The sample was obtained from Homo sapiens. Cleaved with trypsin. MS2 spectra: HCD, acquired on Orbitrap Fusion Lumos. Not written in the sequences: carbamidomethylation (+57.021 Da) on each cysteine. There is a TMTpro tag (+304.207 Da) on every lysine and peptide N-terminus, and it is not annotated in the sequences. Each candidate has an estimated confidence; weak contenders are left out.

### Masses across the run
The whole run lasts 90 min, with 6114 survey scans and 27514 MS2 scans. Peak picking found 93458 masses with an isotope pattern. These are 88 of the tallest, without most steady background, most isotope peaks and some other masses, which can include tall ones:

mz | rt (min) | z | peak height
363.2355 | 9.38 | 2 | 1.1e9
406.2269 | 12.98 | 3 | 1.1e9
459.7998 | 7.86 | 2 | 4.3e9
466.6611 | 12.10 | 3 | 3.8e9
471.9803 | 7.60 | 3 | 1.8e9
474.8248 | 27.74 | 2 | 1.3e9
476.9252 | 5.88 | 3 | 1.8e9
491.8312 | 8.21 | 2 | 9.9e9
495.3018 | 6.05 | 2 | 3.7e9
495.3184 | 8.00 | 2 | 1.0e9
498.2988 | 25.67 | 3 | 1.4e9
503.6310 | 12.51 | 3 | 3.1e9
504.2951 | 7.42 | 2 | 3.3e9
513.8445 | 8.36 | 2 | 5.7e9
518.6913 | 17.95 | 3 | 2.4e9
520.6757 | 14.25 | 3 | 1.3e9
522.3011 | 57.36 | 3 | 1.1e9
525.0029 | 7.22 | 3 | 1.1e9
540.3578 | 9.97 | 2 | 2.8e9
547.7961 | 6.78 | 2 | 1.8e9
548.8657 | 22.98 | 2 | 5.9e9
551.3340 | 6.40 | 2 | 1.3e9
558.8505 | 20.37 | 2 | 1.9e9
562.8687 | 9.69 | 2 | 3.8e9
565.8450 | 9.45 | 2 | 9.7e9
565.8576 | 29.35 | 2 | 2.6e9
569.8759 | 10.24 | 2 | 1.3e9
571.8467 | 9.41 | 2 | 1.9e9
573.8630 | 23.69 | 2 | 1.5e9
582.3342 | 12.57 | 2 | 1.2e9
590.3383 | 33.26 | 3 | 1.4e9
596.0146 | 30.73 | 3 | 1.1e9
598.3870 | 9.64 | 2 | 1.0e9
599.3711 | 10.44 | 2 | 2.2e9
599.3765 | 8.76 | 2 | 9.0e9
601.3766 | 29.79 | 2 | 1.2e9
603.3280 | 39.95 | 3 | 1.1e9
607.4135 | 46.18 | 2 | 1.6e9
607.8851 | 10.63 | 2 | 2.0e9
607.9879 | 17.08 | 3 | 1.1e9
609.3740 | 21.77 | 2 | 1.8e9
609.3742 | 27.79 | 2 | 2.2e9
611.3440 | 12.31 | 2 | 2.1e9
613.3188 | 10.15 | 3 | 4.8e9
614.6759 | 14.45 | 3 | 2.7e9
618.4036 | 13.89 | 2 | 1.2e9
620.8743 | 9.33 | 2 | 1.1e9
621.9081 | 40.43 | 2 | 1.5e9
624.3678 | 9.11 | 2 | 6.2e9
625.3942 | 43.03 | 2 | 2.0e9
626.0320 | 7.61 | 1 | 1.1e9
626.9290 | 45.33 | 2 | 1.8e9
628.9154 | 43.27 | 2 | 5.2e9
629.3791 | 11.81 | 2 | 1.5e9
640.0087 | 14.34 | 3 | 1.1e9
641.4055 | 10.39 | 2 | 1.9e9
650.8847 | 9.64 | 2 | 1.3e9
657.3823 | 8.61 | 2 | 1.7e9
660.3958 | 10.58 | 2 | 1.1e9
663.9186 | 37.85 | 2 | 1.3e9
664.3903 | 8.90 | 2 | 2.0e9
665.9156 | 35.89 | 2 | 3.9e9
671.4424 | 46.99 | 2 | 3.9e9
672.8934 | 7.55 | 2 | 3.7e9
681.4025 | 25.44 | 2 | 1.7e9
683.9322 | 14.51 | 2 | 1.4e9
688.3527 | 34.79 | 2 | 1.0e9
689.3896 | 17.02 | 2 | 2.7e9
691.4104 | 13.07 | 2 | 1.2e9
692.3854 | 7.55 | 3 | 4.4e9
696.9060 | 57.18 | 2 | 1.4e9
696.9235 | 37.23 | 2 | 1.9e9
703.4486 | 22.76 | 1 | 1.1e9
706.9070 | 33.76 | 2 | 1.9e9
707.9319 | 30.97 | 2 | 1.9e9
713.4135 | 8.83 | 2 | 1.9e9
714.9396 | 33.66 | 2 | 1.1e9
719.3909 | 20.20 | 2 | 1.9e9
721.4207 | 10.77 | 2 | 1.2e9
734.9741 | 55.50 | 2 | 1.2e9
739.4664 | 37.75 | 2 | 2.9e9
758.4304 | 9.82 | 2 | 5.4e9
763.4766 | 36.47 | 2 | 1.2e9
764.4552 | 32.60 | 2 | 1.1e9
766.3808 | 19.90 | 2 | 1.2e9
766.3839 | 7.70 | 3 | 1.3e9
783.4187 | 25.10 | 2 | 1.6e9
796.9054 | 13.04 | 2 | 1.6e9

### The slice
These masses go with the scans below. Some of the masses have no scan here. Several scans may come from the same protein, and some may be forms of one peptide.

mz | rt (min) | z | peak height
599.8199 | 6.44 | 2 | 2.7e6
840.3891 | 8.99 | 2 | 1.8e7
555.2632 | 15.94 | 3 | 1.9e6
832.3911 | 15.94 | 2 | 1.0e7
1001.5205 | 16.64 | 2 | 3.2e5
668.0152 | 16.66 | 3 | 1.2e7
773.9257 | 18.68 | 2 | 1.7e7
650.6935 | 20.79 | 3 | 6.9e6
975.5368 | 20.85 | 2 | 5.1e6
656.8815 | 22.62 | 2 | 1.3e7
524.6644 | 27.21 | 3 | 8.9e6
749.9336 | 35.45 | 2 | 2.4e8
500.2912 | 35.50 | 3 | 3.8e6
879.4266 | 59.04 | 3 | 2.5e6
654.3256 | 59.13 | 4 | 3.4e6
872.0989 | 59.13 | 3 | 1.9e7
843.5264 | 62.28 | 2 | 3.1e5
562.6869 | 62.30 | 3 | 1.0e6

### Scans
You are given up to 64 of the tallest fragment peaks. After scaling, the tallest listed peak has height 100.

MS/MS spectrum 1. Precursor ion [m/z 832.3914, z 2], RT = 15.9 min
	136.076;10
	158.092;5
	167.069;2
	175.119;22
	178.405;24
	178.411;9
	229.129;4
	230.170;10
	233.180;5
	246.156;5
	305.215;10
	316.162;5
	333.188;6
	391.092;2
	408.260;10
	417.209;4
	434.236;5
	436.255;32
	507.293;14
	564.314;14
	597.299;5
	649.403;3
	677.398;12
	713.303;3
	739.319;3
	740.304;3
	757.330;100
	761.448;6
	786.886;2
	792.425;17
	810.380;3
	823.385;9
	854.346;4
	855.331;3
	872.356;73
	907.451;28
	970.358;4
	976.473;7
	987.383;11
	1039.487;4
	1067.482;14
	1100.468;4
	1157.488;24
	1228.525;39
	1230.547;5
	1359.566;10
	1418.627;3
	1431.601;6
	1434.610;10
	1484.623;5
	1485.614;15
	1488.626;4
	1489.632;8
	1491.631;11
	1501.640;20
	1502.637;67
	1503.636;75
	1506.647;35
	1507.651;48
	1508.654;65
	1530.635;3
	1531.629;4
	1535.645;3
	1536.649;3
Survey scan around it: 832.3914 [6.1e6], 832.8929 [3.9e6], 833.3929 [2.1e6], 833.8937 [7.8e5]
Proposed peptide: MAGIDDCYTSAR - secure, 99%
Marked peaks: 136.076: imm Y, 158.092: y(1)-NH3, 175.119: y(1), 229.129: y(2)-NH3, 246.156: y(2), 305.215: tag ion, 316.162: y(3)-NH3, 333.188: y(3), 391.092: internal DDC, 408.260: a(1), 417.209: y(4)-NH3, 434.236: y(4), 436.255: b(1), 507.293: b(2), 564.314: b(3), 597.299: y(5), 649.403: a(4), 677.398: b(4), 739.319: y(6)-H2O, 740.304: y(6)-NH3, 757.330: y(6), 792.425: b(5), 823.385: parent-H2O++, 854.346: y(7)-H2O, 855.331: y(7)-NH3, 872.356: y(7), 907.451: b(6), 970.358: y(8)-NH3, 987.383: y(8), 1039.487: a(7), 1067.482: b(7), 1100.468: y(9), 1157.488: y(10), 1228.525: y(11), 1230.547: b(8), 1418.627: b(10)

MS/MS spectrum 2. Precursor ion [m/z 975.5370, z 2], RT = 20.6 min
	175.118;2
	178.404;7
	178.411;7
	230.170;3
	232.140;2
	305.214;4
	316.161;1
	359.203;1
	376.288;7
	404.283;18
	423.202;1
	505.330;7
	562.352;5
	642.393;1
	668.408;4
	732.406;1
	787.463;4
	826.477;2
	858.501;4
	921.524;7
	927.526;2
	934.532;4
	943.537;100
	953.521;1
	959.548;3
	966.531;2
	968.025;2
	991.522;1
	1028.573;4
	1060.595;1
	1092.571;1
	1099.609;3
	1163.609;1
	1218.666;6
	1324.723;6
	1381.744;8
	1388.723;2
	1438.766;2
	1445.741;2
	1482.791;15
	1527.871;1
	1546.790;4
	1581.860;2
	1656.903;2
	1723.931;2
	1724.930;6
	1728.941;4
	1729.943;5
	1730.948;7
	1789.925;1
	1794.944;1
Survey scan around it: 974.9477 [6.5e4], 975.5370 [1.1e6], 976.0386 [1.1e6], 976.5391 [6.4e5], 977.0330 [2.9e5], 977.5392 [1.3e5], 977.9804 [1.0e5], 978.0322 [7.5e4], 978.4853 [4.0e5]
Proposed peptide: VTGPQATTGTPLVTM[+15.9949]R - secure, 99%
Marked peaks: 175.118: y(1), 305.214: tag ion, 359.203: y(3)-CH4SO, 376.288: a(1), 404.283: b(1), 423.202: y(3), 505.330: b(2), 562.352: b(3), 668.408: y(6)-CH4SO, 732.406: y(6), 787.463: b(5), 826.477: y(8)-CH4SO, 858.501: b(6), 927.526: y(9)-CH4SO, 943.537: parent-CH4SO++, 959.548: b(7), 966.531: parent-H2O++, 991.522: y(9), 1028.573: y(10)-CH4SO, 1060.595: b(8), 1092.571: y(10), 1099.609: b(9)-H2O, 1163.609: y(11), 1218.666: b(10), 1324.723: y(13)-CH4SO, 1381.744: y(14)-CH4SO, 1388.723: y(13), 1445.741: y(14), 1482.791: y(15)-CH4SO, 1527.871: b(13), 1546.790: y(15)

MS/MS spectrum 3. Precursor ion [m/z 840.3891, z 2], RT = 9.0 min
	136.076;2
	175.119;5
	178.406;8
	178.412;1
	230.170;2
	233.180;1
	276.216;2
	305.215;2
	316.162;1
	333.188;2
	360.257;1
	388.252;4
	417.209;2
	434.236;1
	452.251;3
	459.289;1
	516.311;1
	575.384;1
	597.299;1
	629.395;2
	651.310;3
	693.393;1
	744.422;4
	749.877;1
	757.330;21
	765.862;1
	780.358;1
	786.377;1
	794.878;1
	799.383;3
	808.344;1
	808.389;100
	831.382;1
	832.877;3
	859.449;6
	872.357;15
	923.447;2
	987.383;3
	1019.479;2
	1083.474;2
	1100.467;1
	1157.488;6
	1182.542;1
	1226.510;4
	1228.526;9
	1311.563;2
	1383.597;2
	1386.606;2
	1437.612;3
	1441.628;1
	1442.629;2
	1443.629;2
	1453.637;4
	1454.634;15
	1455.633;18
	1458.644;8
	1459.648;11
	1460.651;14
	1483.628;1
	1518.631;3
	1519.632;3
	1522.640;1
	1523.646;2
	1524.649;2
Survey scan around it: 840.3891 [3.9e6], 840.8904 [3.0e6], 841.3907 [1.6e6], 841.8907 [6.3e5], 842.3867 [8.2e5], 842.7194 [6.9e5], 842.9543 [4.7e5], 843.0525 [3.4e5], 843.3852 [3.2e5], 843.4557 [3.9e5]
Compared with scan 1, the neutral mass is about 16.00 Da heavier. Recurring here: scan 1's y(4), y(5), y(6), y(7), y(8), y(9), y(10) and y(11). Shifted by that mass: that scan's b(1) to 452.251, b(4) to 693.393, b(6) to 923.447, b(7) to 1083.474.
Proposed peptide: M[+15.9949]AGIDDCYTSAR - secure, 99%
Marked peaks: 136.076: imm Y, 175.119: y(1), 305.215: tag ion, 316.162: y(3)-NH3, 333.188: y(3), 417.209: y(4)-NH3, 434.236: y(4), 452.251: b(1), 459.289: b(2)-CH4SO, 516.311: b(3)-CH4SO, 597.299: y(5), 629.395: b(4)-CH4SO, 693.393: b(4), 744.422: b(5)-CH4SO, 757.330: y(6), 808.389: parent-CH4SO++, 831.382: parent-H2O++, 859.449: b(6)-CH4SO, 872.357: y(7), 923.447: b(6), 987.383: y(8), 1019.479: b(7)-CH4SO, 1083.474: b(7), 1100.467: y(9), 1157.488: y(10), 1182.542: b(8)-CH4SO, 1228.526: y(11)

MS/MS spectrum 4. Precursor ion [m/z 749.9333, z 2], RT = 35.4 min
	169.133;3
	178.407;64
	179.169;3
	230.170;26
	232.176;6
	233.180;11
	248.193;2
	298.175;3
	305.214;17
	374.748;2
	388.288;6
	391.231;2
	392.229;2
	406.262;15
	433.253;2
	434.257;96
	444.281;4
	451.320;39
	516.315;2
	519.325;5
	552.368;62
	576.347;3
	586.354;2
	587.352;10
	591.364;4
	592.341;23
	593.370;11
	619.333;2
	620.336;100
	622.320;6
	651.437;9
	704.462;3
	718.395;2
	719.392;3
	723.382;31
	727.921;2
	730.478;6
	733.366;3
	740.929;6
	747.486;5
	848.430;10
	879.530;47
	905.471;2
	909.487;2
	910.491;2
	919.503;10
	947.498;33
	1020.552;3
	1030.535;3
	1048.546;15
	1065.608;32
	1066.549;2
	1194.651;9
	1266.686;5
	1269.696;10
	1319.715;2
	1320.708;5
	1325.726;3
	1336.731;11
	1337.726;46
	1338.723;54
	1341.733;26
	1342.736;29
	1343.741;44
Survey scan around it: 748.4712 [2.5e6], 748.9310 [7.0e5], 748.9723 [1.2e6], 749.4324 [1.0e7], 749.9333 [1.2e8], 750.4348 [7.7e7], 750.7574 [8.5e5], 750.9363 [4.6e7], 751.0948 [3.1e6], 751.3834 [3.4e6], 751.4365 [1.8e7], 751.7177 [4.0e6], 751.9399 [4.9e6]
Proposed peptide: EWMPVTK - secure, 99%
Marked peaks: 298.175: internal PVT, 305.214: tag ion, 374.748: y(4)++, 406.262: a(1), 434.257: b(1), 451.320: y(1), 552.368: y(2), 592.341: a(2), 620.336: b(2), 651.437: y(3), 723.382: a(3), 730.478: y(4)-H2O, 733.366: b(3)-H2O, 740.929: parent-H2O++, 848.430: b(4), 879.530: y(5), 919.503: a(5), 947.498: b(5), 1020.552: a(6), 1030.535: b(6)-H2O, 1048.546: b(6), 1065.608: y(6)

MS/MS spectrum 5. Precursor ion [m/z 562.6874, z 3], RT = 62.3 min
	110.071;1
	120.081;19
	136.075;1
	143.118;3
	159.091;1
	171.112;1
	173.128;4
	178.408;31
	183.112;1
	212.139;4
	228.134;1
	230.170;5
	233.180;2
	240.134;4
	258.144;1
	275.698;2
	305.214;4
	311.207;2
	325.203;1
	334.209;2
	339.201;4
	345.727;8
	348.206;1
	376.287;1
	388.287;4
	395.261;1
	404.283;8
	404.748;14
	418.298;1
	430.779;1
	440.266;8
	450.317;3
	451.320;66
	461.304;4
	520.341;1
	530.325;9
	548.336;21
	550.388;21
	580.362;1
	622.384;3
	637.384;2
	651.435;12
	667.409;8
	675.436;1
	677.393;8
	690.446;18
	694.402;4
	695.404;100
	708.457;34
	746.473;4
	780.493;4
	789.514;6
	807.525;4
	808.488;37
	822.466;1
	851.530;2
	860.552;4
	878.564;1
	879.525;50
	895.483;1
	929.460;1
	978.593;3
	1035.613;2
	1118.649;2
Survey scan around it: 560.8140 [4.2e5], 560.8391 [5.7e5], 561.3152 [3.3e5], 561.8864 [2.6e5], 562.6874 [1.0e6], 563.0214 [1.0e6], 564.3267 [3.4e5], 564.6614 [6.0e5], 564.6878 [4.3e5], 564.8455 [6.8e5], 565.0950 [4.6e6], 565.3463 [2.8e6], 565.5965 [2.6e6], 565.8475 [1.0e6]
Proposed peptide: VGSFLAVGTVK - secure, 99%
Marked peaks: 120.081: imm F, 143.118: internal AV-CO, 171.112: internal AV, 228.134: internal AVG, 240.134: internal VGT-H2O, 258.144: internal VGT, 275.698: y(2)++, 305.214: tag ion, 345.727: y(4)-H2O++, 376.287: a(1), 395.261: y(5)-H2O++, 404.283: b(1), 430.779: y(6)-H2O++, 451.320: y(1), 461.304: b(2), 520.341: a(3), 530.325: b(3)-H2O, 548.336: b(3), 550.388: y(2), 651.435: y(3), 667.409: a(4), 677.393: b(4)-H2O, 690.446: y(4)-H2O, 695.404: b(4), 708.457: y(4), 780.493: a(5), 789.514: y(5)-H2O, 807.525: y(5), 808.488: b(5), 851.530: a(6), 860.552: y(6)-H2O, 878.564: y(6), 879.525: b(6), 978.593: b(7), 1035.613: b(8), 1118.649: b(9)-H2O

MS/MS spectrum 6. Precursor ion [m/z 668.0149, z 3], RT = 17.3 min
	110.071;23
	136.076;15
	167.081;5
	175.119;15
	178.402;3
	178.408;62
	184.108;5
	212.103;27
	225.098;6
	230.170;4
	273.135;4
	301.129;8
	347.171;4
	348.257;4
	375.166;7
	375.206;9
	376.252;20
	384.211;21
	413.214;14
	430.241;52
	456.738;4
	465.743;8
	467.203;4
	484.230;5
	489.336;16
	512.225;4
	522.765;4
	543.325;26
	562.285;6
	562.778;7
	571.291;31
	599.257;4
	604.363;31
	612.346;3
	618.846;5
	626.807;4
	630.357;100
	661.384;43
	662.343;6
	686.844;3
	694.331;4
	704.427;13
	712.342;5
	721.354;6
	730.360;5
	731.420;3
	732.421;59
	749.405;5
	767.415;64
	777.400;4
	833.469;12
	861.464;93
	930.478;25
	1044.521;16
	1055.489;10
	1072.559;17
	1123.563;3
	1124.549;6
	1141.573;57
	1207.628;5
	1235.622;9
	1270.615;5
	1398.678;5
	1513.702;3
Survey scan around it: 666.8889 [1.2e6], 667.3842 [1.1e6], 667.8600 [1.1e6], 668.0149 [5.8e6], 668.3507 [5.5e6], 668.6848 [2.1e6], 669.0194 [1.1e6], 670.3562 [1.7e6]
Proposed peptide: ALN[+0.9840]GAEPNYHSLPSAR - secure, 99%
Marked peaks: 110.071: imm H, 136.076: imm Y, 175.119: y(1), 184.108: internal PN-CO, 212.103: internal PN, 225.098: internal HS, 273.135: internal YH-CO, 301.129: internal YH, 348.257: a(1), 375.166: internal PNY, 375.206: y(7)-H2O++, 376.252: b(1), 384.211: y(7)++, 413.214: y(4)-NH3, 430.241: y(4), 456.738: y(8)-H2O++, 465.743: y(8)++, 489.336: b(2), 512.225: internal PNYH, 522.765: y(9)++, 543.325: y(5), 562.285: y(10)-H2O++, 562.778: y(10)-NH3++, 571.291: y(10)++, 599.257: internal PNYHS, 604.363: b(3), 612.346: y(6)-H2O, 626.807: y(11)-H2O++, 630.357: y(6), 661.384: b(4), 662.343: parent-NH3+++, 686.844: b(10)++, 704.427: a(5), 712.342: internal PNYHSL, 721.354: b(11)-H2O++, 730.360: b(11)++, 732.421: b(5), 749.405: y(7)-H2O, 767.415: y(7), 833.469: a(6), 861.464: b(6), 930.478: y(8), 1044.521: y(9), 1072.559: b(8), 1123.563: y(10)-H2O, 1124.549: y(10)-NH3, 1141.573: y(10), 1207.628: a(9), 1235.622: b(9), 1270.615: y(11), 1398.678: y(13), 1513.702: y(14)

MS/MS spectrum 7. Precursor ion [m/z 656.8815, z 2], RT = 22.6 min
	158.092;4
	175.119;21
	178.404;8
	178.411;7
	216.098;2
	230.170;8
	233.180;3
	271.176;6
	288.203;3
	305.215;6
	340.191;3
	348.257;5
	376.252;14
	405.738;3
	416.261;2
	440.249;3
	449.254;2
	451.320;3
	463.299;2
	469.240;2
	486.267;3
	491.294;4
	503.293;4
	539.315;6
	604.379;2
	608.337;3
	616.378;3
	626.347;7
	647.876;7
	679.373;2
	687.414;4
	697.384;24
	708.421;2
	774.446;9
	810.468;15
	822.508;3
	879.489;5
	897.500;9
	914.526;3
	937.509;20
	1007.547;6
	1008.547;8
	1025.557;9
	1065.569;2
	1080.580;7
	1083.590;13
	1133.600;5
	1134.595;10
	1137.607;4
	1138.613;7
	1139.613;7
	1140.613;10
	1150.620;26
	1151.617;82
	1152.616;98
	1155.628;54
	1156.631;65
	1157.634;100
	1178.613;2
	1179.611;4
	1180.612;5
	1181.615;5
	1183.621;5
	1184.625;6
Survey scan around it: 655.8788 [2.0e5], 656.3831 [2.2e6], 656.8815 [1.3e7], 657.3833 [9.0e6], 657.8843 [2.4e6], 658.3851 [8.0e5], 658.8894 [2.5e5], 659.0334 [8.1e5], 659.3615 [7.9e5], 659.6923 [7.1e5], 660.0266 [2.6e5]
Proposed peptide: AYSALSQIR - secure, 99%
Marked peaks: 158.092: y(1)-NH3, 175.119: y(1), 271.176: y(2)-NH3, 288.203: y(2), 305.215: tag ion, 348.257: a(1), 376.252: b(1), 416.261: y(3), 486.267: y(4)-NH3, 503.293: y(4), 539.315: b(2), 608.337: b(3)-H2O, 616.378: y(5), 626.347: b(3), 647.876: parent-H2O++, 679.373: b(4)-H2O, 687.414: y(6), 697.384: b(4), 774.446: y(7), 810.468: b(5), 879.489: b(6)-H2O, 897.500: b(6), 937.509: y(8), 1007.547: b(7)-H2O, 1025.557: b(7)

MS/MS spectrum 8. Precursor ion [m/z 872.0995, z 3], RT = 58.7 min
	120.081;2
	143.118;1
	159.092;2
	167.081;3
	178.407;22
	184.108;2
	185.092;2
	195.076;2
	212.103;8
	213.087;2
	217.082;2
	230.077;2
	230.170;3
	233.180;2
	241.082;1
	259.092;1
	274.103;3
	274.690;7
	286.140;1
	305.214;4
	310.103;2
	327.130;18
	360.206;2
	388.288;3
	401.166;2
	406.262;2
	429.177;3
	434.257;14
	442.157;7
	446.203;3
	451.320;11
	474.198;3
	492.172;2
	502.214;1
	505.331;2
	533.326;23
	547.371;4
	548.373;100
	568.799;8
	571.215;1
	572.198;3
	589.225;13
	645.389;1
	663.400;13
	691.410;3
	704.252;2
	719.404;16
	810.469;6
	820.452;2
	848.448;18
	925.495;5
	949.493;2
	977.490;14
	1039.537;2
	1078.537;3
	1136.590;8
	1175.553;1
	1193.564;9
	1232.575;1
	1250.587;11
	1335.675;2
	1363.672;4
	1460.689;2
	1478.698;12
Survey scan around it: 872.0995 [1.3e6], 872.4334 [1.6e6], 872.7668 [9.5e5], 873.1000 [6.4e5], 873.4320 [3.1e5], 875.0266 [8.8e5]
Proposed peptide: EVWEETDGLDPNDFDPK - secure, 99%
Marked peaks: 120.081: imm F, 159.092: imm W, 184.108: internal PN-CO, 185.092: internal DP-CO, 212.103: internal PN, 213.087: internal DP, 217.082: internal TD, 230.077: internal ND, 241.082: internal EE-H2O, 259.092: internal EE, 274.103: internal TDG, 274.690: y(2)++, 286.140: internal DGL, 305.214: tag ion, 327.130: internal DPN, 401.166: internal DGLD, 406.262: a(1), 434.257: b(1), 442.157: internal DPND, 451.320: y(1), 474.198: internal PNDF, 492.172: internal NDFD, 505.331: a(2), 533.326: b(2), 548.373: y(2), 568.799: y(7)++, 589.225: internal PNDFD, 645.389: y(3)-H2O, 663.400: y(3), 691.410: a(3), 719.404: b(3), 810.469: y(4), 820.452: a(4), 848.448: b(4), 925.495: y(5), 949.493: a(5), 977.490: b(5), 1039.537: y(6), 1078.537: b(6), 1136.590: y(7), 1175.553: b(7)-H2O, 1193.564: b(7), 1232.575: b(8)-H2O, 1250.587: b(8), 1335.675: a(9), 1363.672: b(9), 1460.689: b(10)-H2O, 1478.698: b(10)

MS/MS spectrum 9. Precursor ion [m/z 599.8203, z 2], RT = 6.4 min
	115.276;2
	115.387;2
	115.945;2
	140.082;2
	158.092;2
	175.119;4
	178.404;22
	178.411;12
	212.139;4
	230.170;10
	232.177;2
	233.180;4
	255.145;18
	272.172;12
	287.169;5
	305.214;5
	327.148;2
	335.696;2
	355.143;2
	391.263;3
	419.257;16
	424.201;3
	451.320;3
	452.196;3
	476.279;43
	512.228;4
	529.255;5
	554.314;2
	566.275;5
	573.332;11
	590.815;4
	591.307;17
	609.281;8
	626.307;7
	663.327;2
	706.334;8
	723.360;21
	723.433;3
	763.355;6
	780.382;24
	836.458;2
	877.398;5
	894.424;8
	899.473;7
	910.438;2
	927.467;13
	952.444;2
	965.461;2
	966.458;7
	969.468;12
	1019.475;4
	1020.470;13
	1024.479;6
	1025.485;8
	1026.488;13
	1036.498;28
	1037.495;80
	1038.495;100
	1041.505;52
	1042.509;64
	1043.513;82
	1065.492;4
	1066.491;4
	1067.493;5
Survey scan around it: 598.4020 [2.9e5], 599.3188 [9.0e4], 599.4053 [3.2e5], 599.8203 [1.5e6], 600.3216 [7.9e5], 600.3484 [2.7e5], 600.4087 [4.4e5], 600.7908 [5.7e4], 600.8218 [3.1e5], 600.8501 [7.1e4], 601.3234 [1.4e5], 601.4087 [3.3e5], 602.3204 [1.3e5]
Proposed peptide: NGPPPCPR - secure, 99%
Marked peaks: 158.092: y(1)-NH3, 175.119: y(1), 255.145: y(2)-NH3, 272.172: y(2), 305.214: tag ion, 355.143: internal PPC, 391.263: a(1), 419.257: b(1), 452.196: internal PPPC, 476.279: b(2), 512.228: y(4)-NH3, 529.255: y(4), 573.332: b(3), 590.815: parent-H2O++, 591.307: parent-NH3++, 609.281: y(5)-NH3, 626.307: y(5), 706.334: y(6)-NH3, 723.360: y(6), 763.355: y(7)-NH3, 780.382: y(7), 899.473: a(6), 910.438: b(6)-NH3, 927.467: b(6)

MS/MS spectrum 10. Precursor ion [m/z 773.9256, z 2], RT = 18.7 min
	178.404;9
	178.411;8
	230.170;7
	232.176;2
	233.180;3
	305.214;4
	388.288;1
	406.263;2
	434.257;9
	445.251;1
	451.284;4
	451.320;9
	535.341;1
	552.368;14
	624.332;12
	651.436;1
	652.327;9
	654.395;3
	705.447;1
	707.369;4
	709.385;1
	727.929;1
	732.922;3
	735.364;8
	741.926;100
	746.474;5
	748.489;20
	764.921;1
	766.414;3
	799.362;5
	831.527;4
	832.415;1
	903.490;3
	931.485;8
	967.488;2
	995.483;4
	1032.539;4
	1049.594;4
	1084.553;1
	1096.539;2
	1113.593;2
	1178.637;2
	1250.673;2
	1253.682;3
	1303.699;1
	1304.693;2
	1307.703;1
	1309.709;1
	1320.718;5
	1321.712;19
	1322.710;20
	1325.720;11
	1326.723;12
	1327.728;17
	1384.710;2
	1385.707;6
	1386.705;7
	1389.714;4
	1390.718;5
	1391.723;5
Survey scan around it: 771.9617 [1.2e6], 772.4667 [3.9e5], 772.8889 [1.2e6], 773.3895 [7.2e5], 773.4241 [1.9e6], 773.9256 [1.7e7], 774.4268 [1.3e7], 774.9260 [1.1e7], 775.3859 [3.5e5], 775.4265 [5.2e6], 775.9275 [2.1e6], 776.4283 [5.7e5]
Compared with scan 4, this peptide measures about 47.98 Da heavier. The peaks in common include scan 4's b(1), y(1), y(2) and y(3). Moved by the same mass: scan 4's b(5) to 995.483, b(6) to 1096.539, y(6) to 1113.593.
Proposed peptide: EW[+31.9898]M[+15.9949]PVTK - probable, 90%
Marked peaks: 305.214: tag ion, 406.263: a(1), 434.257: b(1), 451.320: y(1), 535.341: y(2)-NH3, 552.368: y(2), 624.332: a(2), 651.436: y(3), 652.327: b(2), 735.364: b(3)-CH4SO, 741.926: parent-CH4SO++, 748.489: y(4), 764.921: parent-H2O++, 799.362: b(3), 831.527: y(5)-CH4SO, 832.415: b(4)-CH4SO, 931.485: b(5)-CH4SO, 967.488: a(5), 995.483: b(5), 1032.539: b(6)-CH4SO, 1049.594: y(6)-CH4SO, 1096.539: b(6), 1113.593: y(6)

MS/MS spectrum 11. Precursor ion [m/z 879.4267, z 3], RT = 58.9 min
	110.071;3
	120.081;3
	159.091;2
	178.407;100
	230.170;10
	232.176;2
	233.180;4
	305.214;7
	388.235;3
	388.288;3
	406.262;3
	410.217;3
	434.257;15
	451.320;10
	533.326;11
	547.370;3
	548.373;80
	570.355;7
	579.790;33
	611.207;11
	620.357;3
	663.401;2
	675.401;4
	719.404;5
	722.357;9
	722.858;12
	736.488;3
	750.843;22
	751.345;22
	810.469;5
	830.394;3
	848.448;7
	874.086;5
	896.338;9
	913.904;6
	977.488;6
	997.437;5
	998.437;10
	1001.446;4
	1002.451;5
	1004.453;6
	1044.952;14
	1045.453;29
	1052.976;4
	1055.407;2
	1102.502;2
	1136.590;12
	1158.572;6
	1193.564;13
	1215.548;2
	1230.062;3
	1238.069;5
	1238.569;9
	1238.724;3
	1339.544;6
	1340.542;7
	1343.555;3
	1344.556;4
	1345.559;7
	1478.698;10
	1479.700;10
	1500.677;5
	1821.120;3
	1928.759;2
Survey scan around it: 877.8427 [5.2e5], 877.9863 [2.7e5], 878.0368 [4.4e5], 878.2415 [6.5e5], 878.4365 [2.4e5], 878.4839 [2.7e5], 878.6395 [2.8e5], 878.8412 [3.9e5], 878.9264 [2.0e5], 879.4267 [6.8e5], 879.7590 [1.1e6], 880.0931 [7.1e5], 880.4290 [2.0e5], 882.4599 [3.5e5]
Against scan 8, the neutral mass is about 21.98 Da heavier. Shared peaks include that scan's b(4), b(5), b(7), y(1), y(2), y(3), y(4) and y(7). Moved by the same mass: scan 8's b(10) to 1500.677.
Proposed peptide: EVWEETDGLDPNDFDPK + a sodium ion in place of a proton (+21.982 Da) (site open) - probable, 90%
Marked peaks: 120.081: imm F, 159.091: imm W, 305.214: tag ion, 406.262: a(1), 434.257: b(1), 451.320: y(1), 533.326: b(2), 548.373: y(2), 663.401: y(3), 719.404: b(3), 722.357: y(10)++, 722.858: y(10)++ M+1, 810.469: y(4), 830.394: y(12)++, 848.448: b(4), 977.488: b(5), 1136.590: y(7), 1193.564: b(7), 1500.677: b(10)

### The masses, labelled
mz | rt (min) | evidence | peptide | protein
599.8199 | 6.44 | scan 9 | NGPPPCPR | HCFC1
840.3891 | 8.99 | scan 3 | M[+15.9949]AGIDDCYTSAR | RPS2
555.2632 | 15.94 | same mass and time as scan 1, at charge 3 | MAGIDDCYTSAR | RPS2
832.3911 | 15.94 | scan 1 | MAGIDDCYTSAR | RPS2
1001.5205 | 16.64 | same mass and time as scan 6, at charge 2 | ALN[+0.9840]GAEPNYHSLPSAR | LAMTOR1
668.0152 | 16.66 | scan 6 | ALN[+0.9840]GAEPNYHSLPSAR | LAMTOR1
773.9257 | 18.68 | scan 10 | EW[+31.9898]M[+15.9949]PVTK | RPS2
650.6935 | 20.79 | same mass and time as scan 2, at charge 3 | VTGPQATTGTPLVTM[+15.9949]R | HCFC1
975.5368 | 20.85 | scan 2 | VTGPQATTGTPLVTM[+15.9949]R | HCFC1
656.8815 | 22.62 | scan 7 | AYSALSQIR | LAMTOR1
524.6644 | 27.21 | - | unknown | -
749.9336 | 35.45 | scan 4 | EWMPVTK | RPS2
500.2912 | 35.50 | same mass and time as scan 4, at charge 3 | EWMPVTK | RPS2
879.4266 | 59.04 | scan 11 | EVWEETDGLDPNDFDPK with a sodium ion in place of a proton (+21.982 Da); the site is not settled | NUCB2
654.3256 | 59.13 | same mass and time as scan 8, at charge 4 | EVWEETDGLDPNDFDPK | NUCB2
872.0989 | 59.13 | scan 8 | EVWEETDGLDPNDFDPK | NUCB2
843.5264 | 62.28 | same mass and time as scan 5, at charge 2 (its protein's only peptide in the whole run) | VGSFLAVGTVK | WDR19 (rests on one peptide)
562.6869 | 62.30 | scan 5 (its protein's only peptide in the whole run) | VGSFLAVGTVK | WDR19 (rests on one peptide)

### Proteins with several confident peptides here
- Scans 1, 3, 4 and 10: 2 peptides of Small ribosomal subunit protein uS5 (RPS2, P15880). These scans cover residues 59-65 and 216-227 of its 293 residues.
- Scans 2 and 9: 2 peptides of Host cell factor 1 (HCFC1, P51610). These scans cover residues 130-137 and 489-504 of its 2035 residues.
- Scans 6 and 7: 2 peptides of Ragulator complex protein LAMTOR1 (LAMTOR1, Q6IAA8). These scans cover residues 32-47 and 139-147 of its 161 residues.